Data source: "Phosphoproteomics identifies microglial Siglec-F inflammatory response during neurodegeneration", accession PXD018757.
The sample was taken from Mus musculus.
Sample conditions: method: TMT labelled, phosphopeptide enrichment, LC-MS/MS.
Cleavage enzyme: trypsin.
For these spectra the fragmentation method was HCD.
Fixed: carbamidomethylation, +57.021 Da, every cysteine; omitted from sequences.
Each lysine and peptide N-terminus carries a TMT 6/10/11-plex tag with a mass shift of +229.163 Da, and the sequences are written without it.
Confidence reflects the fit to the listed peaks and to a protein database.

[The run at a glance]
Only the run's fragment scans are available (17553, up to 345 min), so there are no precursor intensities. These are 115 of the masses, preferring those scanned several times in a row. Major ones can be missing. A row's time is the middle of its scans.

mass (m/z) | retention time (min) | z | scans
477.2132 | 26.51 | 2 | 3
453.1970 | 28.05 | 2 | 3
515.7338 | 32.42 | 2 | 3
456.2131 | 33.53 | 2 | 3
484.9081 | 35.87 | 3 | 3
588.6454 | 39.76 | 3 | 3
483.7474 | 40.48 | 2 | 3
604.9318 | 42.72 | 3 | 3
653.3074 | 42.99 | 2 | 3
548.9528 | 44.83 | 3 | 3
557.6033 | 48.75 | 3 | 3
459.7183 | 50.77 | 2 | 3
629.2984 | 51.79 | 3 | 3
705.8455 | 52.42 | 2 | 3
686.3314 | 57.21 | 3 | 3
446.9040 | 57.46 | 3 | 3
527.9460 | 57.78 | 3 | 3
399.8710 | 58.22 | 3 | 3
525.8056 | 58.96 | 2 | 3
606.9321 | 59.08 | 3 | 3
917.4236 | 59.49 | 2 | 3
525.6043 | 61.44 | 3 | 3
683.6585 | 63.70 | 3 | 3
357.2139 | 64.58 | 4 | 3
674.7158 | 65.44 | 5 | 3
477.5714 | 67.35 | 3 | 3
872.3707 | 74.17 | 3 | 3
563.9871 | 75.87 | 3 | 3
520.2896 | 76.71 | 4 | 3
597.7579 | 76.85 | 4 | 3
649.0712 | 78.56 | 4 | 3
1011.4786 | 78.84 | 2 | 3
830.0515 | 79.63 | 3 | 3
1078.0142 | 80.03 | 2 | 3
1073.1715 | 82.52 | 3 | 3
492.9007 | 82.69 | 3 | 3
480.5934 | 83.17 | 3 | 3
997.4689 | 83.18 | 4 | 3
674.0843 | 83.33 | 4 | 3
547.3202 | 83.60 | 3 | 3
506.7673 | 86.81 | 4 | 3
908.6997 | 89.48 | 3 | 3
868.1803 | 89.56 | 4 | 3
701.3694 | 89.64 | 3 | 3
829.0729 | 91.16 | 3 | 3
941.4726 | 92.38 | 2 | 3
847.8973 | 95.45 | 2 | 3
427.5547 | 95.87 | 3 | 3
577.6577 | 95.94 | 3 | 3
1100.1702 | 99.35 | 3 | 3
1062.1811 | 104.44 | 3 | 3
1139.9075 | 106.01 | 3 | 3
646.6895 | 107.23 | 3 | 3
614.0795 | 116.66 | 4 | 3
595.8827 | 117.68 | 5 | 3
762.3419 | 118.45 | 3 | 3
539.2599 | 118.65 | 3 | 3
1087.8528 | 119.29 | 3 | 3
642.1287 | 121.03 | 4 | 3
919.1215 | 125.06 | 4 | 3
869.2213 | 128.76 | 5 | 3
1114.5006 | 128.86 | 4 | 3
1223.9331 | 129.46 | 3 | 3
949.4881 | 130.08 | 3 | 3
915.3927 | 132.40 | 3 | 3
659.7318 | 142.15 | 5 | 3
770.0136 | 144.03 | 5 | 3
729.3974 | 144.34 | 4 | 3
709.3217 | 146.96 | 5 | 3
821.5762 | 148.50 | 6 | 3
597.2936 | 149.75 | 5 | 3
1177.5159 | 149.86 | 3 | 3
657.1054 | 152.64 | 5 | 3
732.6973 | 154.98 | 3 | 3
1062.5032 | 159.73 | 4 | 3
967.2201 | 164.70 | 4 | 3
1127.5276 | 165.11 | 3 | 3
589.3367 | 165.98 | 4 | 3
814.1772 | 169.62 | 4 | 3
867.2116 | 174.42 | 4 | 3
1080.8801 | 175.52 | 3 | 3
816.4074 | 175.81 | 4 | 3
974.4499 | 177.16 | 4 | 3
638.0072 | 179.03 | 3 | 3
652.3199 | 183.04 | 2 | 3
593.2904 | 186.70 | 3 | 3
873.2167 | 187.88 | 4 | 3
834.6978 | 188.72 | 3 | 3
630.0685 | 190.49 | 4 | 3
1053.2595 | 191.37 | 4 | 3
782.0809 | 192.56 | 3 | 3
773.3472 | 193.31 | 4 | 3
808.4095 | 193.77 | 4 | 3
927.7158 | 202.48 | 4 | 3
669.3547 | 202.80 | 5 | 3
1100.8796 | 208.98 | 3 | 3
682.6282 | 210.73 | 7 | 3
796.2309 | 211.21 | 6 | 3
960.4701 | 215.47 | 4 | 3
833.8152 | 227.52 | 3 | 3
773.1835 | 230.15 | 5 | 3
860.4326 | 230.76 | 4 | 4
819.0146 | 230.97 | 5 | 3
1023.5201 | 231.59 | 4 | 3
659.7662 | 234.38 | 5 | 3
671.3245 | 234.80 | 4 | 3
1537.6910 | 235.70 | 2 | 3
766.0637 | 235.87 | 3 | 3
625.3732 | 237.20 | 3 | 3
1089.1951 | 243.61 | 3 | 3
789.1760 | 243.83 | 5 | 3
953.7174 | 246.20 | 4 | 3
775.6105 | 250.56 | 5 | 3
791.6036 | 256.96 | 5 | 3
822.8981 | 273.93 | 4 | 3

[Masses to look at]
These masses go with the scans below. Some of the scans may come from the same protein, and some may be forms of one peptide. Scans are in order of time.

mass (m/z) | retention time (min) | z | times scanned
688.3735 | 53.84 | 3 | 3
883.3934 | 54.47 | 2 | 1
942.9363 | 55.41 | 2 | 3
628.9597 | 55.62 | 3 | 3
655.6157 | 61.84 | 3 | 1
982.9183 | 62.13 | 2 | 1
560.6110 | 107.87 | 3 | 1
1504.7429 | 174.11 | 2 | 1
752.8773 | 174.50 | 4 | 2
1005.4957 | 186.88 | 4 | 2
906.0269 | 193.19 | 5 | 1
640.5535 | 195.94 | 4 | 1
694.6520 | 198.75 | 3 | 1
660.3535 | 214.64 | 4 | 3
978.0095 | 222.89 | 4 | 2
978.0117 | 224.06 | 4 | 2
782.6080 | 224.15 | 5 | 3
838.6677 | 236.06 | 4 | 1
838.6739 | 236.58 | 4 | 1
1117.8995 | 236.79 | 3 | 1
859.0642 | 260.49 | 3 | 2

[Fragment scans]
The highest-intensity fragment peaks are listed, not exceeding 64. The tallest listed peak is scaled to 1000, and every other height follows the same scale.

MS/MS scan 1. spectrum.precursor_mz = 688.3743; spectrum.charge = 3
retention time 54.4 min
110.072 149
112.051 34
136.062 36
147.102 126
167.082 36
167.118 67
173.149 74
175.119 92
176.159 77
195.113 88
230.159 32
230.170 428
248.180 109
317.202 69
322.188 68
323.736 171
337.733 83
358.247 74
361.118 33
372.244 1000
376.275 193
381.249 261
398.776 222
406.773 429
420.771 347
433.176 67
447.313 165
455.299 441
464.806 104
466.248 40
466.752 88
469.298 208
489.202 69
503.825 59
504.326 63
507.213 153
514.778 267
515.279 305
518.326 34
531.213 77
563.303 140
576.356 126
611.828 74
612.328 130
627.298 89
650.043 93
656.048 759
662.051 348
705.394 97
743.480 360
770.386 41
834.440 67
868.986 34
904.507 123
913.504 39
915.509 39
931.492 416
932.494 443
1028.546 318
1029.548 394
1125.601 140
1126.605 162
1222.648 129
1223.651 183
Annotated peaks: [(376.275, "y1 +K"), (447.313, "y2 +A"), (576.356, "y3 +E"), (705.394, "y4 +E"), (834.440, "y5 +E"), (931.492, "y6 +P"), (466.248, "y6²⁺"), (1028.546, "y7 +P"), (514.778, "y7²⁺"), (1125.601, "y8 +P"), (563.303, "y8²⁺"), (1222.648, "y9 +P"), (611.828, "y9²⁺"), (317.202, "b1 +S"), (337.733, "b2²⁺ +K"), (743.480, "b3-H3PO4"), (372.244, "b3-H3PO4²⁺"), (420.771, "b4-H3PO4²⁺"), (469.298, "b5-H3PO4²⁺"), (230.170, "intact tag"), (515.279, "y7²⁺ iso1"), (932.494, "y6 iso1"), (1029.548, "y7 iso1"), (1126.605, "y8 iso1"), (1223.651, "y9 iso1")]
Hits:
1) SKS[+79.9663]PPPPEEEAK: 0.99
From: Heterogeneous nuclear ribonucleoprotein U-like protein 2 (Hnrnpul2, Q00PI9)

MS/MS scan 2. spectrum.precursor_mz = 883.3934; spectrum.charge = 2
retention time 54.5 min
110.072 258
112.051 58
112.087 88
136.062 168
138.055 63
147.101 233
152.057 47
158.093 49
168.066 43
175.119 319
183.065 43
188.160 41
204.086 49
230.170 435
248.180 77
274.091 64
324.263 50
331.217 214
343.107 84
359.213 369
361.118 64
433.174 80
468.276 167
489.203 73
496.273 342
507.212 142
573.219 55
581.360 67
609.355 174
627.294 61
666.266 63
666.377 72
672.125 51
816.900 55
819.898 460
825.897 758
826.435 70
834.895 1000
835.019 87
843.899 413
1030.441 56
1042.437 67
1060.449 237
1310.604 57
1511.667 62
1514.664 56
Annotated peaks: [(175.119, "y1 +R"), (359.213, "b1 +E"), (496.273, "b2 +H"), (609.355, "b3 +L"), (666.377, "b4 +G"), (158.093, "y1-NH3"), (331.217, "a1"), (468.276, "a2"), (581.360, "a3"), (110.072, "imm H"), (112.087, "imm R-NH3"), (230.170, "intact tag")]
Hits:
1) EHLGPGSS[+79.9663]QEMER: 0.50
2) EHLGPGS[+79.9663]SQEMER: 0.40
Positional isomers that this scan does not fully resolve.
From: Secretogranin-2 (Scg2, Q03517)

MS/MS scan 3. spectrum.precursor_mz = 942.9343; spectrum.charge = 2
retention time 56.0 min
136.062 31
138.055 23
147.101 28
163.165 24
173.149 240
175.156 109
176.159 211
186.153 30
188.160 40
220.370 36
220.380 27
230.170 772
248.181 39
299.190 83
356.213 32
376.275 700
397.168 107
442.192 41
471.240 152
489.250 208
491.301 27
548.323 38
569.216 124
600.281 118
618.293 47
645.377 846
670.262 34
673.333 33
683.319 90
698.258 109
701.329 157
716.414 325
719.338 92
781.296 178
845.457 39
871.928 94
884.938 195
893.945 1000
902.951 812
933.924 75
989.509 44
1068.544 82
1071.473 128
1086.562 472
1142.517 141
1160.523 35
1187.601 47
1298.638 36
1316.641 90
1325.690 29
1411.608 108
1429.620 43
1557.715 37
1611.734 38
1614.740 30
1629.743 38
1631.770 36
Annotated peaks: [(376.275, "y1 +K"), (491.301, "y2 +D"), (548.323, "y3 +G"), (645.377, "y4 +P"), (716.414, "y5 +A"), (845.457, "y6 +E"), (989.509, "y8 +GS"), (1086.562, "y9 +P"), (1187.601, "y10 +T"), (1316.641, "y11 +E"), (397.168, "b1 +S[+79.9663]"), (569.216, "b3 +GD"), (698.258, "b4 +E"), (1068.544, "y9-H2O"), (1298.638, "y11-H2O"), (356.213, "b2-H3PO4"), (471.240, "b3-H3PO4"), (600.281, "b4-H3PO4"), (701.329, "b5-H3PO4"), (781.296, "b5-H2O"), (1071.473, "b9-H3PO4"), (1142.517, "b10-H3PO4"), (1411.608, "b13-H3PO4"), (670.262, "a4"), (893.945, "prec-H3PO4²⁺"), (933.924, "prec-H2O²⁺"), (442.192, "internal PGSEA"), (230.170, "intact tag")]
Hits:
1) S[+79.9663]GDETPGSEAPGDK: 0.99
From: Heterogeneous nuclear ribonucleoprotein U-like protein 2 (Hnrnpul2, Q00PI9)

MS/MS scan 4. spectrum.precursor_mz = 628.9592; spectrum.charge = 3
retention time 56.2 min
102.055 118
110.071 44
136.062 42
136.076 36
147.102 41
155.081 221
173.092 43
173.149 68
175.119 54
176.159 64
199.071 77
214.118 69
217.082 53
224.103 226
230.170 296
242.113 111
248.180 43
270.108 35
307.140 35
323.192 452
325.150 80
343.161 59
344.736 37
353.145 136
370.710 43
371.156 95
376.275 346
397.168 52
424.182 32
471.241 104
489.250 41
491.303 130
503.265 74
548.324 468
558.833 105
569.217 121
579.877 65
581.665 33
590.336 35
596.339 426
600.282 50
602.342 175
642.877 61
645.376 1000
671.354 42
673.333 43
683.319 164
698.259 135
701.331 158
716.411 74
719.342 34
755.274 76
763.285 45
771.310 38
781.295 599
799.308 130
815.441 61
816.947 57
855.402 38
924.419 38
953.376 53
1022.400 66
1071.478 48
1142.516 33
Same neutral mass as scan 3, at another charge and at about the same time. Recurring here: scan 3's b1, b3, b4, y1, y2, y3, y4 and y5.
Annotated peaks: [(376.275, "y1 +K"), (491.303, "y2 +D"), (548.324, "y3 +G"), (645.376, "y4 +P"), (323.192, "y4²⁺"), (716.411, "y5 +A"), (397.168, "b1 +S[+79.9663]"), (569.217, "b3 +GD"), (698.259, "b4 +E"), (799.308, "b5 +T"), (953.376, "b7 +PG"), (471.241, "b3-H3PO4"), (600.282, "b4-H3PO4"), (701.331, "b5-H3PO4"), (781.295, "b5-H2O"), (855.402, "b7-H3PO4"), (1022.400, "b8-H2O"), (1071.478, "b9-H3PO4"), (1142.516, "b10-H3PO4"), (771.310, "a5"), (155.081, "internal PG"), (199.071, "internal SE-H2O"), (217.082, "internal SE"), (224.103, "internal PGS-H2O"), (242.113, "internal PGS"), (270.108, "internal PGD"), (343.161, "internal TPGS"), (371.156, "internal PGSE"), (102.055, "imm E"), (230.170, "intact tag")]
Hits:
1) S[+79.9663]GDETPGSEAPGDK: 0.99
From: Heterogeneous nuclear ribonucleoprotein U-like protein 2 (Hnrnpul2, Q00PI9)

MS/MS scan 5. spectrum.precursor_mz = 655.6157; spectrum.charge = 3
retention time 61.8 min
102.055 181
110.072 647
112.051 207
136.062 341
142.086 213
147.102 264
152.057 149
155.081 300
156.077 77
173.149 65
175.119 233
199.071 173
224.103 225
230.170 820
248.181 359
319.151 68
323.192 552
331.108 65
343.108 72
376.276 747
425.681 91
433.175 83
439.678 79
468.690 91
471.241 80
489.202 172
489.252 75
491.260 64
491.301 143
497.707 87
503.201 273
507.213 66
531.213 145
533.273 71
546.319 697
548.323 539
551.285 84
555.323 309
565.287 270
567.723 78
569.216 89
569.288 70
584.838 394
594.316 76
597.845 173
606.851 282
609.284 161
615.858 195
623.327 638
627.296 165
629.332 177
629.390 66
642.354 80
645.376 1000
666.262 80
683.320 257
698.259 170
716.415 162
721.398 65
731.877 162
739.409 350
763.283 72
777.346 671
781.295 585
Compared with scan 4, the neutral mass is about 79.97 Da heavier. Shared peaks include that scan's b3, b4, y1, y2, y3, y4, y4²⁺ and y5.
Annotated peaks: [(376.276, "y1 +K"), (491.301, "y2 +D"), (548.323, "y3 +G"), (645.376, "y4 +P"), (323.192, "y4²⁺"), (716.415, "y5 +A"), (569.216, "b3 +S[+79.9663]GD"), (698.259, "b4 +E"), (471.241, "b3-H3PO4"), (781.295, "b5-H3PO4"), (102.055, "imm E"), (230.170, "intact tag")]
Hits:
1) S[+79.9663]GDET[+79.9663]PGSEAPGDK: 0.99
From: Heterogeneous nuclear ribonucleoprotein U-like protein 2 (Hnrnpul2, Q00PI9)

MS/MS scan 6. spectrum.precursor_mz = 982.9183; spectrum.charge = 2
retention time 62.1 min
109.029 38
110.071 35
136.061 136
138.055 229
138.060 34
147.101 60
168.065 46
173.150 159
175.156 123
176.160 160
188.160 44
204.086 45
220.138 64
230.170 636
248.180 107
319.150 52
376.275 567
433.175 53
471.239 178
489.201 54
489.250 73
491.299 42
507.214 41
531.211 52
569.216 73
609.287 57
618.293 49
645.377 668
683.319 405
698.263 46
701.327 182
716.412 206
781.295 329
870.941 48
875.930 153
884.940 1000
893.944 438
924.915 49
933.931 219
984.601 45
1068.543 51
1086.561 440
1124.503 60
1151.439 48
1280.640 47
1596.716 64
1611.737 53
Same neutral mass as scan 5, at another charge and at about the same time. The peaks in common include scan 5's b3, b4, y1, y2, y4 and y5.
Annotated peaks: [(376.275, "y1 +K"), (491.299, "y2 +D"), (645.377, "y4 +PG"), (716.412, "y5 +A"), (1086.561, "y9"), (569.216, "b3 +S[+79.9663]GD"), (698.263, "b4 +E"), (1068.543, "y9-H2O"), (471.239, "b3-H3PO4"), (781.295, "b5-H3PO4"), (1151.439, "b9-H3PO4"), (933.931, "prec-H3PO4²⁺"), (230.170, "intact tag")]
Hits:
1) S[+79.9663]GDET[+79.9663]PGSEAPGDK: 0.95
From: Heterogeneous nuclear ribonucleoprotein U-like protein 2 (Hnrnpul2, Q00PI9)

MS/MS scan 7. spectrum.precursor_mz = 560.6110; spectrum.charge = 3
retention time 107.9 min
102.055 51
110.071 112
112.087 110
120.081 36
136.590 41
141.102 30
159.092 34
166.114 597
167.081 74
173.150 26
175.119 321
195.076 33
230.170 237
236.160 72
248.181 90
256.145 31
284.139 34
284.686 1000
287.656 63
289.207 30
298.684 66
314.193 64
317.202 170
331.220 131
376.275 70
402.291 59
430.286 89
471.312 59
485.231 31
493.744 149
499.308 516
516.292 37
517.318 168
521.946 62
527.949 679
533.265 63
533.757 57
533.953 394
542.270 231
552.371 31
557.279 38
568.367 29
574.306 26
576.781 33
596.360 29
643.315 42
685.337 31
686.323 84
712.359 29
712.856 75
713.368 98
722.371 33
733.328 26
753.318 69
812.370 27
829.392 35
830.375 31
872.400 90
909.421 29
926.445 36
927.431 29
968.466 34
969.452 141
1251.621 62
Annotated peaks: [(175.119, "y1 +R"), (331.220, "y2 +R"), (166.114, "y2²⁺"), (574.306, "y4 +QD"), (287.656, "y4²⁺"), (493.744, "y7²⁺ +PWE"), (542.270, "y8²⁺ +P"), (317.202, "b1 +S"), (430.286, "b2 +L"), (314.193, "y2-NH3"), (557.279, "y4-NH3"), (685.337, "y5-H2O"), (686.323, "y5-NH3"), (872.400, "y6-NH3"), (968.466, "y7-H2O"), (969.452, "y7-NH3"), (485.231, "y7-NH3²⁺"), (533.265, "y8-H2O²⁺"), (533.757, "y8-NH3²⁺"), (576.781, "y9-H3PO4²⁺"), (499.308, "b3-H3PO4"), (596.360, "b4-H3PO4"), (1251.621, "b9-H3PO4"), (289.207, "a1"), (402.291, "a2"), (527.949, "prec-H3PO4³⁺"), (256.145, "internal PW-CO"), (284.139, "internal PW"), (753.318, "internal PPWEQD"), (812.370, "internal PWEQDR"), (102.055, "imm E"), (112.087, "imm R-NH3"), (159.092, "imm W"), (230.170, "intact tag")]
Hits:
1) SLS[+79.9663]PPWEQDRR: 0.99
From: Melanoma inhibitory activity protein 2 (Mia2, Q91ZV0)

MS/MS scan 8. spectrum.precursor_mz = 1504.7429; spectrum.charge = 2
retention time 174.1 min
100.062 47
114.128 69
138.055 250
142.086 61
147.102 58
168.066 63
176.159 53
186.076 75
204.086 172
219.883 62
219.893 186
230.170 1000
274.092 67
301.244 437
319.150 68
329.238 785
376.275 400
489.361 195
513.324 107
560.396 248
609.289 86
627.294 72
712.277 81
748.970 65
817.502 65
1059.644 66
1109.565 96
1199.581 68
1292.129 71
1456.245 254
Annotated peaks: [(376.275, "y1 +K"), (489.361, "y2 +I"), (560.396, "y3 +A"), (817.502, "y5 +EQ"), (329.238, "b1 +V"), (513.324, "b3 +PS"), (1199.581, "y19-H3PO4²⁺"), (1109.565, "b9-H3PO4"), (301.244, "a1"), (230.170, "intact tag")]
Hits:
1) VPSPVS[+79.9663]SEDDLQEEEQLEQAIK: 0.50
2) VPSPVSS[+79.9663]EDDLQEEEQLEQAIK: 0.35
3) VPS[+79.9663]PVSSEDDLQEEEQLEQAIK: 0.05
Positional isomers that this scan does not fully resolve.
From: Secretogranin-2 (Scg2, Q03517)

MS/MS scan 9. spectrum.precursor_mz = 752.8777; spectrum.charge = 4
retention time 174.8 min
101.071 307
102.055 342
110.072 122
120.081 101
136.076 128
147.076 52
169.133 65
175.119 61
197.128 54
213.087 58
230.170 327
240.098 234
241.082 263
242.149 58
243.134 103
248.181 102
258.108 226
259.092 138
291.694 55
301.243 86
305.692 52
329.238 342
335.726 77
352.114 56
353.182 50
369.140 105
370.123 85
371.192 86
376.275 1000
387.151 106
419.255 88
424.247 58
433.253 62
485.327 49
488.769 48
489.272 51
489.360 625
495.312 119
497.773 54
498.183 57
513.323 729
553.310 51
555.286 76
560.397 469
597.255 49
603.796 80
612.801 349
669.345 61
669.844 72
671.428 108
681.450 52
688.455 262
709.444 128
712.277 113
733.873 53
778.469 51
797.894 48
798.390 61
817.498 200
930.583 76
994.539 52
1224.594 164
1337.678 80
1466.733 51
Annotated peaks: [(376.275, "y1 +K"), (489.360, "y2 +I"), (560.397, "y3 +A"), (688.455, "y4 +Q"), (817.498, "y5 +E"), (930.583, "y6 +L"), (329.238, "b1 +V"), (513.323, "b3 +PS"), (709.444, "b5 +PV"), (671.428, "y4-NH3"), (495.312, "b3-H2O"), (778.469, "b6-H3PO4"), (994.539, "b8-H3PO4"), (1224.594, "b10-H3PO4"), (1337.678, "b11-H3PO4"), (301.243, "a1"), (485.327, "a3"), (681.450, "a5"), (169.133, "internal PV-CO"), (197.128, "internal PV"), (240.098, "internal QE-H2O"), (241.082, "internal EE-H2O"), (242.149, "internal LQ"), (243.134, "internal LE"), (258.108, "internal QE"), (259.092, "internal EE"), (353.182, "internal LQE-H2O"), (369.140, "internal QEE-H2O"), (371.192, "internal LQE"), (387.151, "internal QEE"), (101.071, "imm Q"), (102.055, "imm E"), (230.170, "intact tag")]
Hits:
1) VPSPVS[+79.9663]SEDDLQEEEQLEQAIK: 0.60
2) VPSPVSS[+79.9663]EDDLQEEEQLEQAIK: 0.35
Positional isomers that this scan does not fully resolve.
From: Secretogranin-2 (Scg2, Q03517)

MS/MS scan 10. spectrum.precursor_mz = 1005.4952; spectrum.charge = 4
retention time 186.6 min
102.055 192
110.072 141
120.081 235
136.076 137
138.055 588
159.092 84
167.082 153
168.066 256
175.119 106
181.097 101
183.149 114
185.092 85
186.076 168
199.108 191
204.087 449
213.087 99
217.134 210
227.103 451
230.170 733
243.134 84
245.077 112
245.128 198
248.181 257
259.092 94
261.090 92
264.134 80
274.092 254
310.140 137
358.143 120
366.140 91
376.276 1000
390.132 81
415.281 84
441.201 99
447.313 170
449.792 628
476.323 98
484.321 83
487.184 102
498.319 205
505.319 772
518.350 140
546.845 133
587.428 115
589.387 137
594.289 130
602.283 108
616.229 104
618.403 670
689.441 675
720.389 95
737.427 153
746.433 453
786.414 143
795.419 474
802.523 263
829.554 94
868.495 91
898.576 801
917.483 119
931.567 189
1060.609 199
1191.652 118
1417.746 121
Annotated peaks: [(376.276, "y1 +K"), (505.319, "y2 +E"), (618.403, "y3 +L"), (689.441, "y4 +A"), (802.523, "y5 +L"), (931.567, "y6 +E"), (1060.609, "y7 +E"), (1191.652, "y8 +M"), (1417.746, "y10 +PE"), (587.428, "b1 +K"), (829.554, "b3 +LE"), (415.281, "b3²⁺"), (795.419, "b10²⁺"), (917.483, "b12²⁺ +PF"), (898.576, "b4-H3PO4"), (449.792, "b4-H3PO4²⁺"), (498.319, "b5-H3PO4²⁺"), (546.845, "b6-H3PO4²⁺"), (746.433, "b10-H3PO4²⁺"), (786.414, "b10-H2O²⁺"), (868.495, "b12-H3PO4²⁺"), (167.082, "internal PS-H2O"), (185.092, "internal PS"), (199.108, "internal PE-CO"), (217.134, "internal PF-CO"), (227.103, "internal PE"), (243.134, "internal LE"), (245.077, "internal ED"), (245.128, "internal PF"), (259.092, "internal EE"), (261.090, "internal EM"), (358.143, "internal PEM"), (390.132, "internal EME"), (487.184, "internal PEME"), (594.289, "internal PPPSTN"), (602.283, "internal PFLED"), (616.229, "internal PEMEE"), (102.055, "imm E"), (120.081, "imm F"), (230.170, "intact tag")]
Hits:
1) KLES[+79.9663]PPPSTNPFLEDETT[+79.9663]PEMEELALEK: 0.80
2) KLES[+79.9663]PPPSTNPFLEDET[+79.9663]TPEMEELALEK: 0.20
Positional isomers that this scan does not fully resolve.
From: Vacuolar protein sorting-associated protein 53 homolog (Vps53, Q8CCB4)

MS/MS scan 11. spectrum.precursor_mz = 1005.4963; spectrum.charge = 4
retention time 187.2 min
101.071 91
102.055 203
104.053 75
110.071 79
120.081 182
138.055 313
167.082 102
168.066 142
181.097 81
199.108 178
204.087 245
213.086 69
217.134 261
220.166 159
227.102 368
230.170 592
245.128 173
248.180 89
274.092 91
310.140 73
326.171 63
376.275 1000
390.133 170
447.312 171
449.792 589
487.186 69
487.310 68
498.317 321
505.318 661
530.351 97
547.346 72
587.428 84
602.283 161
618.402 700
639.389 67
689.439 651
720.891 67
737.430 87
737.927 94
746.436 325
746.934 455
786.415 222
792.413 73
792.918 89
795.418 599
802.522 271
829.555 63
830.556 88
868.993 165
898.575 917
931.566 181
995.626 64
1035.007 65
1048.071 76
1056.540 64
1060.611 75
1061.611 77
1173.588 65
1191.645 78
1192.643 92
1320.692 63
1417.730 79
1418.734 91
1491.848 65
Annotated peaks: [(376.275, "y1 +K"), (505.318, "y2 +E"), (618.402, "y3 +L"), (689.439, "y4 +A"), (802.522, "y5 +L"), (931.566, "y6 +E"), (1060.611, "y7 +E"), (1191.645, "y8 +M"), (1320.692, "y9 +E"), (587.428, "b1 +K"), (829.555, "b3 +LE"), (795.418, "b10²⁺"), (487.310, "y2-H2O"), (898.575, "b4-H3PO4"), (449.792, "b4-H3PO4²⁺"), (995.626, "b5-H3PO4"), (498.317, "b5-H3PO4²⁺"), (1491.848, "b10-H3PO4"), (746.436, "b10-H3PO4²⁺"), (786.415, "b10-H2O²⁺"), (199.108, "internal PE-CO"), (217.134, "internal PF-CO"), (227.102, "internal PE"), (245.128, "internal PF"), (390.133, "internal EME"), (487.186, "internal PEME"), (602.283, "internal PFLED"), (102.055, "imm E"), (104.053, "imm M"), (120.081, "imm F"), (230.170, "intact tag"), (746.934, "b10-H3PO4²⁺ iso1"), (1061.611, "y7 iso1"), (1192.643, "y8 iso1")]
Hits:
1) KLES[+79.9663]PPPSTNPFLEDETT[+79.9663]PEMEELALEK: 0.75
2) KLES[+79.9663]PPPSTNPFLEDET[+79.9663]TPEMEELALEK: 0.20
Positional isomers that this scan does not fully resolve.
From: Vacuolar protein sorting-associated protein 53 homolog (Vps53, Q8CCB4)

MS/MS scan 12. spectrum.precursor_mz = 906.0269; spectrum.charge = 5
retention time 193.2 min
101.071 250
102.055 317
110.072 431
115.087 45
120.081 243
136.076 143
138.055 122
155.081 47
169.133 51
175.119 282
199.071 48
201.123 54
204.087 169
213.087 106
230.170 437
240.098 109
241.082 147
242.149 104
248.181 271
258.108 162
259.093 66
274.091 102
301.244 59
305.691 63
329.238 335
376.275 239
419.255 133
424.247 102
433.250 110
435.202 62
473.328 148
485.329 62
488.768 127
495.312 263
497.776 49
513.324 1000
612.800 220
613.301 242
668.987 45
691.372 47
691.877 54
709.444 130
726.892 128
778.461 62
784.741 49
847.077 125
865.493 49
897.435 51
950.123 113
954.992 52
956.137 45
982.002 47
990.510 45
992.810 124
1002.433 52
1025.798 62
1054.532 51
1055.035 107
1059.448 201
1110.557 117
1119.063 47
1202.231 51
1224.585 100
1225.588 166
Annotated peaks: [(175.119, "y1 +R"), (435.202, "y3 +ME"), (1224.585, "y19²⁺"), (329.238, "b1 +V"), (513.324, "b3 +PS"), (709.444, "b5 +PV"), (1002.433, "y9-H3PO4"), (1059.448, "y10-H3PO4"), (954.992, "y15-H3PO4²⁺"), (990.510, "y16-H3PO4²⁺"), (1054.532, "y17-H3PO4²⁺"), (1119.063, "y18-H3PO4²⁺"), (495.312, "b3-H2O"), (778.461, "b6-H3PO4"), (865.493, "b7-H3PO4"), (301.244, "a1"), (485.329, "a3"), (101.071, "imm Q"), (102.055, "imm E"), (110.072, "imm H"), (230.170, "intact tag"), (1055.035, "y17-H3PO4²⁺ iso1")]
Hits:
1) VPSPVS[+79.9663]SEDDLQEEEQLEQAIKEHLGPGSS[+79.9663]QEMER: 0.25
2) VPSPVS[+79.9663]SEDDLQEEEQLEQAIKEHLGPGS[+79.9663]SQEMER: 0.25
3) VPSPVSS[+79.9663]EDDLQEEEQLEQAIKEHLGPGSS[+79.9663]QEMER: 0.20
4) VPSPVSS[+79.9663]EDDLQEEEQLEQAIKEHLGPGS[+79.9663]SQEMER: 0.15
Positional isomers that this scan does not fully resolve.
From: Secretogranin-2 (Scg2, Q03517)

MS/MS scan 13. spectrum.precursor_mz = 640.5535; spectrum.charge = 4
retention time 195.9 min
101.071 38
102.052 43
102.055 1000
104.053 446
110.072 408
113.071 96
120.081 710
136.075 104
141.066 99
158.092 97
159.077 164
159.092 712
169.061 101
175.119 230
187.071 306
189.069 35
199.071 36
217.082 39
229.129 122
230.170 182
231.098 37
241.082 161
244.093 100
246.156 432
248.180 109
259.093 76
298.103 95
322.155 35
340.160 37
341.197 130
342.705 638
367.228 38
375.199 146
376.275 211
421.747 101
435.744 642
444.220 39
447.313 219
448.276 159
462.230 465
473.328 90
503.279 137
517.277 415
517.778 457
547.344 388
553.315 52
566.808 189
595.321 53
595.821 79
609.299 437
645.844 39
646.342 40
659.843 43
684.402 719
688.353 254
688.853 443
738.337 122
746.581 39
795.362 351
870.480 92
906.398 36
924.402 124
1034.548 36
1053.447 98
Annotated peaks: [(175.119, "y1 +R"), (246.156, "y2 +A"), (375.199, "y3 +E"), (462.230, "y4 +S"), (609.299, "y5 +F"), (738.337, "y6 +E"), (795.362, "y7 +G"), (924.402, "y8 +E"), (1053.447, "y9 +E"), (448.276, "b2 +AF"), (547.344, "b3 +V"), (684.402, "b4 +H"), (342.705, "b4²⁺"), (870.480, "b5 +W"), (435.744, "b5²⁺"), (517.277, "b6²⁺ +Y"), (566.808, "b7²⁺ +V"), (595.321, "b8²⁺ +G"), (659.843, "b9²⁺ +E"), (688.353, "b10²⁺ +G"), (158.092, "y1-NH3"), (229.129, "y2-NH3"), (444.220, "y4-H2O"), (906.398, "y8-H2O"), (159.077, "internal GE-CO"), (169.061, "internal GE-H2O"), (187.071, "internal GE"), (189.069, "internal GM"), (199.071, "internal SE-H2O"), (217.082, "internal SE"), (231.098, "internal EE-CO"), (241.082, "internal EE-H2O"), (244.093, "internal GEG"), (259.093, "internal EE"), (102.055, "imm E"), (104.053, "imm M"), (110.072, "imm H"), (120.081, "imm F"), (136.075, "imm Y"), (159.092, "imm W"), (230.170, "intact tag"), (517.778, "b6²⁺ iso1")]
Hits:
1) AFVHWYVGEGMEEGEFSEAR: 0.99
From: Tubulin alpha-1A chain (Tuba1a, P68369) (or a close relative)

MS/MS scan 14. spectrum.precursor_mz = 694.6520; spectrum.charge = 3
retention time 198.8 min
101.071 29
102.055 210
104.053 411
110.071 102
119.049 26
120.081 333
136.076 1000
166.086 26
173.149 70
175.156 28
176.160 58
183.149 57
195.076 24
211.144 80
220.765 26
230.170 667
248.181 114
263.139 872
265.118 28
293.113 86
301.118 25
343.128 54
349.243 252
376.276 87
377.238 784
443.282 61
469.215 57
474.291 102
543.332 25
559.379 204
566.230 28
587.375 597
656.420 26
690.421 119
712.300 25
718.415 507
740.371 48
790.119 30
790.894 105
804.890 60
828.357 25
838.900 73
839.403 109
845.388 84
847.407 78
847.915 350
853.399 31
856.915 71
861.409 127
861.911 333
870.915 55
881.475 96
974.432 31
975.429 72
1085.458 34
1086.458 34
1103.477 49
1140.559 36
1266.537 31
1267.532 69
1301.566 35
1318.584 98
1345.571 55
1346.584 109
Annotated peaks: [(166.086, "y1 +F"), (263.139, "y2 +P"), (377.238, "b1 +F"), (474.291, "b2 +P"), (587.375, "b3 +L"), (718.415, "b4 +M"), (881.475, "b5 +Y"), (845.388, "y7-H3PO4"), (974.432, "y8-H3PO4"), (1103.477, "y9-H3PO4"), (1266.537, "y10-H3PO4"), (861.409, "b12-H3PO4²⁺"), (349.243, "a1"), (559.379, "a3"), (690.421, "a4"), (183.149, "internal PL-CO"), (211.144, "internal PL"), (265.118, "internal YE-CO"), (293.113, "internal YE"), (102.055, "imm E"), (104.053, "imm M"), (120.081, "imm F"), (136.076, "imm Y"), (230.170, "intact tag")]
Hits:
1) FPLMYEENS[+79.9663]RENPF: 0.99
From: Secretogranin-2 (Scg2, Q03517)

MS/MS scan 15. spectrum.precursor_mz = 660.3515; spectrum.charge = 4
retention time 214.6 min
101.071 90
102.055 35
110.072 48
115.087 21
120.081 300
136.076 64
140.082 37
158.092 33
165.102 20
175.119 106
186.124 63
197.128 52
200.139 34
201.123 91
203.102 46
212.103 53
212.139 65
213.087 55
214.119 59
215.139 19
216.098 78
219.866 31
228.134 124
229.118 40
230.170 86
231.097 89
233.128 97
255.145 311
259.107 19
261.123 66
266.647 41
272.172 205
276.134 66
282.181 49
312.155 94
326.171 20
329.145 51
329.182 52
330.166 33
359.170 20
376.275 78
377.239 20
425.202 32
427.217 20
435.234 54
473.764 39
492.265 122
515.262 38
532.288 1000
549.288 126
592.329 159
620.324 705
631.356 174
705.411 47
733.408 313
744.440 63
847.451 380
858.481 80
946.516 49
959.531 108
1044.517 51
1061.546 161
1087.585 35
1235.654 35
Annotated peaks: [(175.119, "y1 +R"), (272.172, "y2 +P"), (435.234, "y3 +Y"), (532.288, "y4 +P"), (266.647, "y4²⁺"), (631.356, "y5 +V"), (744.440, "y6 +L"), (858.481, "y7 +N"), (959.531, "y8 +T"), (1087.585, "y9 +Q"), (377.239, "b1 +F"), (492.265, "b2 +D"), (549.288, "b3 +G"), (620.324, "b4 +A"), (733.408, "b5 +L"), (847.451, "b6 +N"), (946.516, "b7 +V"), (1061.546, "b8 +D"), (158.092, "y1-NH3"), (255.145, "y2-NH3"), (515.262, "y4-NH3"), (1044.517, "b8-NH3"), (592.329, "a4"), (705.411, "a5"), (186.124, "internal NV-CO"), (197.128, "internal VP"), (200.139, "internal LN-CO"), (201.123, "internal DL-CO"), (203.102, "internal TE-CO"), (213.087, "internal TE-H2O"), (214.119, "internal NV"), (215.139, "internal LT"), (216.098, "internal TN"), (228.134, "internal LN"), (229.118, "internal DL"), (231.097, "internal TE"), (233.128, "internal PY-CO"), (261.123, "internal PY"), (276.134, "internal FQ"), (312.155, "internal DLT-H2O"), (329.145, "internal NVD"), (329.182, "internal TNL"), (330.166, "internal DLT"), (101.071, "imm Q"), (102.055, "imm E"), (120.081, "imm F"), (136.076, "imm Y"), (230.170, "intact tag")]
Hits:
1) FDGALNVDLTEFQTNLVPYPR: 0.99
From: Tubulin alpha-1A chain (Tuba1a, P68369) (or a close relative)

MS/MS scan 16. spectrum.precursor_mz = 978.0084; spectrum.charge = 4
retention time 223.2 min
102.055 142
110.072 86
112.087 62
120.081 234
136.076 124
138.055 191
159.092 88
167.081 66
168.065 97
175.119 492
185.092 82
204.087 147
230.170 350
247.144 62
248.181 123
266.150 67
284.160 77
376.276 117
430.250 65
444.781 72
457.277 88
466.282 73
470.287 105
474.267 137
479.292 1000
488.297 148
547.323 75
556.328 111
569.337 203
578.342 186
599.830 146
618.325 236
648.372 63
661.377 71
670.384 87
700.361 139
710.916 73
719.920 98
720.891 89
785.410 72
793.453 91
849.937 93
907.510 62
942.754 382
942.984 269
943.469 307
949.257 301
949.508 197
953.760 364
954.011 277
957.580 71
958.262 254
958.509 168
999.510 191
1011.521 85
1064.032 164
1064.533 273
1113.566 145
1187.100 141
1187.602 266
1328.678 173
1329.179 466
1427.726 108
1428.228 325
Annotated peaks: [(175.119, "y1 +R"), (474.267, "y4 +AVE"), (700.361, "y6 +PE"), (599.830, "y11²⁺"), (720.891, "y13²⁺ +LE"), (785.410, "y14²⁺ +E"), (849.937, "y15²⁺ +E"), (999.510, "y18²⁺ +LGE"), (1064.032, "y19²⁺ +E"), (1113.566, "y20²⁺ +V"), (1187.100, "y21²⁺ +F"), (1328.678, "y24²⁺ +PSV"), (1427.726, "y26²⁺ +PT"), (430.250, "b2 +AE"), (444.781, "b4²⁺ +KT"), (1011.521, "y9-NH3"), (957.580, "b5-H3PO4"), (479.292, "b5-H3PO4²⁺"), (578.342, "b7-H3PO4²⁺"), (618.325, "b7-H2O²⁺"), (670.384, "b9-H3PO4²⁺"), (719.920, "b10-H3PO4²⁺"), (793.453, "b11-H3PO4²⁺"), (907.510, "b13-H3PO4²⁺"), (167.081, "internal PS-H2O"), (185.092, "internal PS"), (247.144, "internal VF"), (266.150, "internal PSV-H2O"), (284.160, "internal PSV"), (102.055, "imm E"), (112.087, "imm R-NH3"), (120.081, "imm F"), (230.170, "intact tag"), (1064.533, "y19²⁺ iso1"), (1187.602, "y21²⁺ iso1"), (1329.179, "y24²⁺ iso1"), (1428.228, "y26²⁺ iso1")]
Hits:
1) AEKTS[+79.9663]PTPSVFVELGEEELEAVTARPEAVER: 0.80
2) AEKTSPT[+79.9663]PSVFVELGEEELEAVTARPEAVER: 0.15
Positional isomers that this scan does not fully resolve.
From: Bcl-2-like protein 13 (Bcl2l13, P59017)

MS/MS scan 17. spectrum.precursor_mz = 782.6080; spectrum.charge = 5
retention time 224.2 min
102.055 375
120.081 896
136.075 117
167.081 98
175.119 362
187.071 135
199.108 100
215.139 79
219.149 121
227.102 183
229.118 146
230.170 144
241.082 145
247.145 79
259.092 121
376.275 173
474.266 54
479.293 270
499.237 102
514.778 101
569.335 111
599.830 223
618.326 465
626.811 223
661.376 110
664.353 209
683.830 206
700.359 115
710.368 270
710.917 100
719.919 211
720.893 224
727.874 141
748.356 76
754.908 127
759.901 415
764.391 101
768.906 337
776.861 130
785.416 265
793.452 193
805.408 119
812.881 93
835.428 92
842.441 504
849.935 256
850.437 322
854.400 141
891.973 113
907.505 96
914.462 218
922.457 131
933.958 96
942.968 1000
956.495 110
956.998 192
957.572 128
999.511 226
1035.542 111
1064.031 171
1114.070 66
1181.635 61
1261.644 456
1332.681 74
Annotated peaks: [(175.119, "y1 +R"), (474.266, "y4 +AVE"), (700.359, "y6 +PE"), (514.778, "y9²⁺ +TAR"), (599.830, "y11²⁺ +AV"), (664.353, "y12²⁺ +E"), (720.893, "y13²⁺ +L"), (785.416, "y14²⁺ +E"), (849.935, "y15²⁺ +E"), (914.462, "y16²⁺ +E"), (942.968, "y17²⁺ +G"), (999.511, "y18²⁺ +L"), (1064.031, "y19²⁺ +E"), (768.906, "b10²⁺"), (842.441, "b11²⁺ +F"), (891.973, "b12²⁺ +V"), (956.495, "b13²⁺ +E"), (1181.635, "y11-NH3"), (933.958, "y17-H2O²⁺"), (957.572, "b5-H3PO4"), (479.293, "b5-H3PO4²⁺"), (618.326, "b7-H2O²⁺"), (710.368, "b9-H2O²⁺"), (719.919, "b10-H3PO4²⁺"), (759.901, "b10-H2O²⁺"), (793.452, "b11-H3PO4²⁺"), (907.505, "b13-H3PO4²⁺"), (187.071, "internal GE"), (199.108, "internal PT"), (219.149, "internal VF-CO"), (227.102, "internal PE"), (229.118, "internal VE"), (241.082, "internal EE-H2O"), (247.145, "internal VF"), (259.092, "internal EE"), (102.055, "imm E"), (120.081, "imm F"), (230.170, "intact tag"), (850.437, "y15²⁺ iso1"), (956.998, "b13²⁺ iso1")]
Hits:
1) AEKTS[+79.9663]PTPSVFVELGEEELEAVTARPEAVER: 0.75
2) AEKT[+79.9663]SPTPSVFVELGEEELEAVTARPEAVER: 0.15
3) AEKTSPT[+79.9663]PSVFVELGEEELEAVTARPEAVER: 0.05
Positional isomers that this scan does not fully resolve.
From: Bcl-2-like protein 13 (Bcl2l13, P59017)

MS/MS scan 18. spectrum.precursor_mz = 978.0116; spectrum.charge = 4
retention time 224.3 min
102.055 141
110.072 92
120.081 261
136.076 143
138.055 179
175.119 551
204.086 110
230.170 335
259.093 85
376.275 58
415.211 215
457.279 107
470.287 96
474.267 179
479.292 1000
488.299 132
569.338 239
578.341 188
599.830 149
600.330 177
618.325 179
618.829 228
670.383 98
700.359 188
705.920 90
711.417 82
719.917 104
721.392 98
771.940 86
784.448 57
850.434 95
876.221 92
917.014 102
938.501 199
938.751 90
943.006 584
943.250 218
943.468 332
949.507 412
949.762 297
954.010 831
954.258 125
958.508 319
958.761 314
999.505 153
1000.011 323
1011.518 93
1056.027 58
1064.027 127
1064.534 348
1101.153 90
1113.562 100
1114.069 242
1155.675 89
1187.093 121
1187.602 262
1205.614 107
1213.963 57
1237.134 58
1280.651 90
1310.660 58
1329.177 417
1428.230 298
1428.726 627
Annotated peaks: [(175.119, "y1 +R"), (474.267, "y4 +AVE"), (700.359, "y6 +PE"), (599.830, "y11²⁺"), (999.505, "y18²⁺"), (1064.027, "y19²⁺ +E"), (1113.562, "y20²⁺ +V"), (1187.093, "y21²⁺ +F"), (1011.518, "y9-NH3"), (1310.660, "y12-NH3"), (479.292, "b5-H3PO4²⁺"), (1155.675, "b7-H3PO4"), (578.341, "b7-H3PO4²⁺"), (618.325, "b7-H2O²⁺"), (670.383, "b9-H3PO4²⁺"), (719.917, "b10-H3PO4²⁺"), (102.055, "imm E"), (120.081, "imm F"), (230.170, "intact tag"), (600.330, "y11²⁺ iso1"), (618.829, "b7-H2O²⁺ iso1"), (1000.011, "y18²⁺ iso1"), (1114.069, "y20²⁺ iso1"), (1187.602, "y21²⁺ iso1")]
Hits:
1) AEKTS[+79.9663]PTPSVFVELGEEELEAVTARPEAVER: 0.65
2) AEKTSPT[+79.9663]PSVFVELGEEELEAVTARPEAVER: 0.15
3) AEKT[+79.9663]SPTPSVFVELGEEELEAVTARPEAVER: 0.10
Positional isomers that this scan does not fully resolve.
From: Bcl-2-like protein 13 (Bcl2l13, P59017)

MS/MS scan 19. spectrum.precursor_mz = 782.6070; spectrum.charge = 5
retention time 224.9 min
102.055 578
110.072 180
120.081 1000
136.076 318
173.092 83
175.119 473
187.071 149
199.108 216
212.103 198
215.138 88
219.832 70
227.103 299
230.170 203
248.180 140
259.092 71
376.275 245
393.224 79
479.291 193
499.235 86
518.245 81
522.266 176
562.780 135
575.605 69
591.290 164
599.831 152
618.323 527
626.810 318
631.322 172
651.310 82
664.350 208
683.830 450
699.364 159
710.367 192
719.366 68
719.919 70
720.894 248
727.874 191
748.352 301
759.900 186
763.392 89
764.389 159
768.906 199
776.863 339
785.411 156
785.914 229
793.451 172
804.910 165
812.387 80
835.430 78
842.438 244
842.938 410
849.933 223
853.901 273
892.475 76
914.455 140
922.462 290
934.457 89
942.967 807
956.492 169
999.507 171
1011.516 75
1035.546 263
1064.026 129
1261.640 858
Annotated peaks: [(175.119, "y1 +R"), (599.831, "y11²⁺"), (664.350, "y12²⁺ +E"), (720.894, "y13²⁺ +L"), (785.411, "y14²⁺ +E"), (849.933, "y15²⁺ +E"), (914.455, "y16²⁺ +E"), (942.967, "y17²⁺ +G"), (999.507, "y18²⁺ +L"), (1064.026, "y19²⁺ +E"), (719.366, "b9²⁺"), (768.906, "b10²⁺ +V"), (842.438, "b11²⁺ +F"), (956.492, "b13²⁺ +VE"), (1011.516, "y9-NH3"), (934.457, "y17-NH3²⁺"), (479.291, "b5-H3PO4²⁺"), (618.323, "b7-H2O²⁺"), (710.367, "b9-H2O²⁺"), (719.919, "b10-H3PO4²⁺"), (759.900, "b10-H2O²⁺"), (793.451, "b11-H3PO4²⁺"), (173.092, "internal TA"), (187.071, "internal GE"), (199.108, "internal PT"), (227.103, "internal PE"), (259.092, "internal EE"), (102.055, "imm E"), (120.081, "imm F"), (230.170, "intact tag"), (785.914, "y14²⁺ iso1"), (842.938, "b11²⁺ iso1")]
Hits:
1) AEKTS[+79.9663]PTPSVFVELGEEELEAVTARPEAVER: 0.70
2) AEKT[+79.9663]SPTPSVFVELGEEELEAVTARPEAVER: 0.15
Positional isomers that this scan does not fully resolve.
From: Bcl-2-like protein 13 (Bcl2l13, P59017)

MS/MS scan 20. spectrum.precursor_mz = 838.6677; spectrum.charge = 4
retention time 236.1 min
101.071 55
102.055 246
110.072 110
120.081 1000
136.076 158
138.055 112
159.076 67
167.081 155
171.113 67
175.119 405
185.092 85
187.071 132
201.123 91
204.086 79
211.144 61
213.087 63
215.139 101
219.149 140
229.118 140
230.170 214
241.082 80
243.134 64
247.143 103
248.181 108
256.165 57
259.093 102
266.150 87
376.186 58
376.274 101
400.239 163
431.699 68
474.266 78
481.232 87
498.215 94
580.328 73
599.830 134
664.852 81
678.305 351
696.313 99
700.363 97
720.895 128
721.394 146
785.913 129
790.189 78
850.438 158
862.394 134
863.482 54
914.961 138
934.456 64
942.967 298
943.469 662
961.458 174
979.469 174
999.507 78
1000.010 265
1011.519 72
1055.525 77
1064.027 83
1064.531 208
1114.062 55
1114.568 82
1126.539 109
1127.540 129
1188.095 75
Annotated peaks: [(175.119, "y1 +R"), (474.266, "y4 +AVE"), (700.363, "y6 +PE"), (599.830, "y11²⁺"), (720.895, "y13²⁺ +LE"), (942.967, "y17²⁺"), (999.507, "y18²⁺ +L"), (1064.027, "y19²⁺ +E"), (498.215, "b2 +TS[+79.9663]"), (696.313, "b4 +PT"), (979.469, "b7 +PSV"), (1126.539, "b8 +F"), (1011.519, "y9-NH3"), (934.456, "y17-NH3²⁺"), (1055.525, "y19-NH3²⁺"), (400.239, "b2-H3PO4"), (678.305, "b4-H2O"), (862.394, "b6-H2O"), (961.458, "b7-H2O"), (159.076, "internal GE-CO"), (167.081, "internal PS-H2O"), (171.113, "internal LG"), (185.092, "internal PS"), (187.071, "internal GE"), (201.123, "internal VT"), (215.139, "internal EL-CO"), (219.149, "internal VF-CO"), (229.118, "internal VE"), (241.082, "internal EE-H2O"), (243.134, "internal EL"), (247.143, "internal VF"), (259.093, "internal EE"), (376.186, "internal FVE"), (102.055, "imm E"), (120.081, "imm F"), (230.170, "intact tag"), (721.394, "y13²⁺ iso1"), (943.469, "y17²⁺ iso1"), (1064.531, "y19²⁺ iso1"), (1127.540, "b8 iso1")]
Hits:
1) TS[+79.9663]PTPSVFVELGEEELEAVTARPEAVER: 0.75
2) T[+79.9663]SPTPSVFVELGEEELEAVTARPEAVER: 0.10
Positional isomers that this scan does not fully resolve.
From: Bcl-2-like protein 13 (Bcl2l13, P59017)

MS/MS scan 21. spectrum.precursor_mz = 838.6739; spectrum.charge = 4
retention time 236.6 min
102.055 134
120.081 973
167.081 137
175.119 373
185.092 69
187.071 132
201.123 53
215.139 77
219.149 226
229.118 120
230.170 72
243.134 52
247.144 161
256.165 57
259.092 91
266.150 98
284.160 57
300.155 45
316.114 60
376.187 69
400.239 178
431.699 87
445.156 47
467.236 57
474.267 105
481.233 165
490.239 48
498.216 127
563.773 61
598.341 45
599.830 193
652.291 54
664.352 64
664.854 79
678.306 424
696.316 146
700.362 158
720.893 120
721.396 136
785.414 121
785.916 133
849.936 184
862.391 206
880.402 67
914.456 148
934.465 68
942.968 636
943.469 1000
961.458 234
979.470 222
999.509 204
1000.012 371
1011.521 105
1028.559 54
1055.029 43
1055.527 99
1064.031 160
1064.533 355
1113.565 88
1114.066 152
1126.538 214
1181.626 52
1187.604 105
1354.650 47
Annotated peaks: [(175.119, "y1 +R"), (474.267, "y4 +AVE"), (700.362, "y6 +PE"), (599.830, "y11²⁺"), (664.352, "y12²⁺ +E"), (720.893, "y13²⁺ +L"), (785.414, "y14²⁺ +E"), (849.936, "y15²⁺ +E"), (914.456, "y16²⁺ +E"), (942.968, "y17²⁺ +G"), (999.509, "y18²⁺ +L"), (1064.031, "y19²⁺ +E"), (1113.565, "y20²⁺ +V"), (498.216, "b2 +TS[+79.9663]"), (696.316, "b4 +PT"), (880.402, "b6 +PS"), (979.470, "b7 +V"), (1126.538, "b8 +F"), (1354.650, "b10 +VE"), (1011.521, "y9-NH3"), (1181.626, "y11-NH3"), (1055.029, "y19-H2O²⁺"), (1055.527, "y19-NH3²⁺"), (400.239, "b2-H3PO4"), (598.341, "b4-H3PO4"), (678.306, "b4-H2O"), (862.391, "b6-H2O"), (961.458, "b7-H2O"), (167.081, "internal PS-H2O"), (185.092, "internal PS"), (187.071, "internal GE"), (201.123, "internal VT"), (215.139, "internal EL-CO"), (219.149, "internal VF-CO"), (229.118, "internal VE"), (243.134, "internal EL"), (247.144, "internal VF"), (259.092, "internal EE"), (266.150, "internal PSV-H2O"), (284.160, "internal PSV"), (300.155, "internal ELG"), (316.114, "internal GEE"), (376.187, "internal FVE"), (445.156, "internal GEEE"), (102.055, "imm E"), (120.081, "imm F"), (230.170, "intact tag"), (664.854, "y12²⁺ iso1"), (721.396, "y13²⁺ iso1"), (785.916, "y14²⁺ iso1"), (943.469, "y17²⁺ iso1"), (1000.012, "y18²⁺ iso1"), (1064.533, "y19²⁺ iso1"), (1114.066, "y20²⁺ iso1")]
Hits:
1) TS[+79.9663]PTPSVFVELGEEELEAVTARPEAVER: 0.65
2) T[+79.9663]SPTPSVFVELGEEELEAVTARPEAVER: 0.30
Positional isomers that this scan does not fully resolve.
From: Bcl-2-like protein 13 (Bcl2l13, P59017)

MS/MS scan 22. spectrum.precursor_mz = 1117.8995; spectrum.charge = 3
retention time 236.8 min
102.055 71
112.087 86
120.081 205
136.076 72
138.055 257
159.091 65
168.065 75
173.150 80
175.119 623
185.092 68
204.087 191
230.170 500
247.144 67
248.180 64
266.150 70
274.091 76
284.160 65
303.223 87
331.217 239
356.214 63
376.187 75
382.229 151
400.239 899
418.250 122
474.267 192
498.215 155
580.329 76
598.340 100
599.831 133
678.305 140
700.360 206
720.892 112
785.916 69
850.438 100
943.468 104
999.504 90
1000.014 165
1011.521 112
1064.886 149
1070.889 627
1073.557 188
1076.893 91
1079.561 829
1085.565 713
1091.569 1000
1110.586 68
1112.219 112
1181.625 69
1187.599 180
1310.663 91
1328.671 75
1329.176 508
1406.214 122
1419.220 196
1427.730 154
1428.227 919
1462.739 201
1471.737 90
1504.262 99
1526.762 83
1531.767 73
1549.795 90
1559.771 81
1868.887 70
Annotated peaks: [(175.119, "y1 +R"), (474.267, "y4 +AVE"), (700.360, "y6 +PE"), (599.831, "y11²⁺"), (720.892, "y13²⁺ +LE"), (999.504, "y18²⁺"), (1328.671, "y24²⁺"), (1427.730, "y26²⁺ +PT"), (331.217, "b1 +T"), (498.215, "b2 +S[+79.9663]"), (1011.521, "y9-NH3"), (1110.586, "y10-NH3"), (1181.625, "y11-NH3"), (1310.663, "y12-NH3"), (1419.220, "y26-NH3²⁺"), (400.239, "b2-H3PO4"), (598.340, "b4-H3PO4"), (678.305, "b4-H2O"), (303.223, "a1"), (1112.219, "prec-NH3³⁺"), (266.150, "internal PSV-H2O"), (284.160, "internal PSV"), (376.187, "internal FVE"), (102.055, "imm E"), (112.087, "imm R-NH3"), (120.081, "imm F"), (230.170, "intact tag"), (1000.014, "y18²⁺ iso1")]
Hits:
1) TS[+79.9663]PTPSVFVELGEEELEAVTARPEAVER: 0.85
From: Bcl-2-like protein 13 (Bcl2l13, P59017)

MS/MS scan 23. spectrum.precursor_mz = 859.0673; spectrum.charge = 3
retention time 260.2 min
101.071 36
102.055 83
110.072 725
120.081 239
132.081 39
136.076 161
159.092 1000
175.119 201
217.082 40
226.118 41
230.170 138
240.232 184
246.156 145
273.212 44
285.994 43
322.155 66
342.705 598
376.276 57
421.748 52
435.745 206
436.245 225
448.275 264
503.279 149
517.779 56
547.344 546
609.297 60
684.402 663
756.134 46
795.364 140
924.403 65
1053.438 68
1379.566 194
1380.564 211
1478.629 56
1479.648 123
Compared with scan 13, this peptide measures about 16.00 Da heavier. The peaks in common include scan 13's b4²⁺, b5²⁺, y1, y2, y5, y7, y8 and y9.
Annotated peaks: [(175.119, "y1 +R"), (246.156, "y2 +A"), (609.297, "y5 +FSE"), (795.364, "y7 +GE"), (924.403, "y8 +E"), (1053.438, "y9 +E"), (448.275, "b2 +AF"), (547.344, "b3 +V"), (684.402, "b4 +H"), (342.705, "b4²⁺"), (435.745, "b5²⁺ +W"), (1379.566, "y13-CH4SO"), (1478.629, "y14-CH4SO"), (273.212, "a1"), (217.082, "internal SE"), (102.055, "imm E"), (110.072, "imm H"), (120.081, "imm F"), (136.076, "imm Y"), (159.092, "imm W"), (230.170, "intact tag"), (436.245, "b5²⁺ iso1"), (1380.564, "y13-CH4SO iso1")]
Hits:
1) AFVHWYVGEGM[+15.9949]EEGEFSEAR: 0.99
From: Tubulin alpha-1A chain (Tuba1a, P68369) (or a close relative)

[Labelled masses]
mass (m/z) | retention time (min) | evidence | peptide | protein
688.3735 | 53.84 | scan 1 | SKS[+79.9663]PPPPEEEAK | Hnrnpul2
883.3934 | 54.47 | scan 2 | EHLGPGSS[+79.9663]QEMER (site uncertain) | Scg2
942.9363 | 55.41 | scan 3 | S[+79.9663]GDETPGSEAPGDK | Hnrnpul2
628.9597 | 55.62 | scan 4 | S[+79.9663]GDETPGSEAPGDK | Hnrnpul2
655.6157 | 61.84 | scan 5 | S[+79.9663]GDET[+79.9663]PGSEAPGDK | Hnrnpul2
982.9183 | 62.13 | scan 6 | S[+79.9663]GDET[+79.9663]PGSEAPGDK | Hnrnpul2
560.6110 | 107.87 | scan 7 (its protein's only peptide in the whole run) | SLS[+79.9663]PPWEQDRR | Mia2 (rests on one peptide)
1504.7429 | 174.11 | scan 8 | VPSPVS[+79.9663]SEDDLQEEEQLEQAIK (site uncertain) | Scg2
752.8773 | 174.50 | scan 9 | VPSPVS[+79.9663]SEDDLQEEEQLEQAIK (site uncertain) | Scg2
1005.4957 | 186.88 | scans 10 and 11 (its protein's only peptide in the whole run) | KLES[+79.9663]PPPSTNPFLEDETT[+79.9663]PEMEELALEK (site uncertain) | Vps53 (rests on one peptide)
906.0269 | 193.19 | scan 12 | VPSPVS[+79.9663]SEDDLQEEEQLEQAIKEHLGPGSS[+79.9663]QEMER (site uncertain) | Scg2
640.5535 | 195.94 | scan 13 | AFVHWYVGEGMEEGEFSEAR | Tuba1a (or a close relative)
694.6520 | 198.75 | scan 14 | FPLMYEENS[+79.9663]RENPF | Scg2
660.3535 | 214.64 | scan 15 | FDGALNVDLTEFQTNLVPYPR | Tuba1a (or a close relative)
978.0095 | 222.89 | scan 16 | AEKTS[+79.9663]PTPSVFVELGEEELEAVTARPEAVER (site uncertain) | Bcl2l13
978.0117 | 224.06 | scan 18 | AEKTS[+79.9663]PTPSVFVELGEEELEAVTARPEAVER (site uncertain) | Bcl2l13
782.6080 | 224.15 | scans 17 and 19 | AEKTS[+79.9663]PTPSVFVELGEEELEAVTARPEAVER (site uncertain) | Bcl2l13
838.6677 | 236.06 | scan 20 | TS[+79.9663]PTPSVFVELGEEELEAVTARPEAVER (site uncertain) | Bcl2l13
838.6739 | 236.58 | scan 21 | TS[+79.9663]PTPSVFVELGEEELEAVTARPEAVER (site uncertain) | Bcl2l13
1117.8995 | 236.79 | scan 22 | TS[+79.9663]PTPSVFVELGEEELEAVTARPEAVER | Bcl2l13
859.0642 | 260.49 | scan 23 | AFVHWYVGEGM[+15.9949]EEGEFSEAR | Tuba1a (or a close relative)

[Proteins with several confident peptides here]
- Scans 1, 3, 4, 5 and 6: 2 peptides of Heterogeneous nuclear ribonucleoprotein U-like protein 2 (Hnrnpul2, Q00PI9). These scans cover residues 159-172 and 224-235 of its 745 residues.
- Scans 2, 8, 9, 12 and 14: 4 peptides of Secretogranin-2 (Scg2, Q03517). These scans cover residues 168-181 and 527-561 of its 617 residues.
- Scans 13, 15 and 23: 2 peptides of Tubulin alpha-1A chain (Tuba1a, P68369). These scans cover residues 244-264 and 403-422 of its 451 residues. Each could also come from a close relative.
- Scans 16, 17, 18, 19, 20, 21 and 22: 2 peptides of Bcl-2-like protein 13 (Bcl2l13, P59017). These scans cover residues 339-369 of its 434 residues.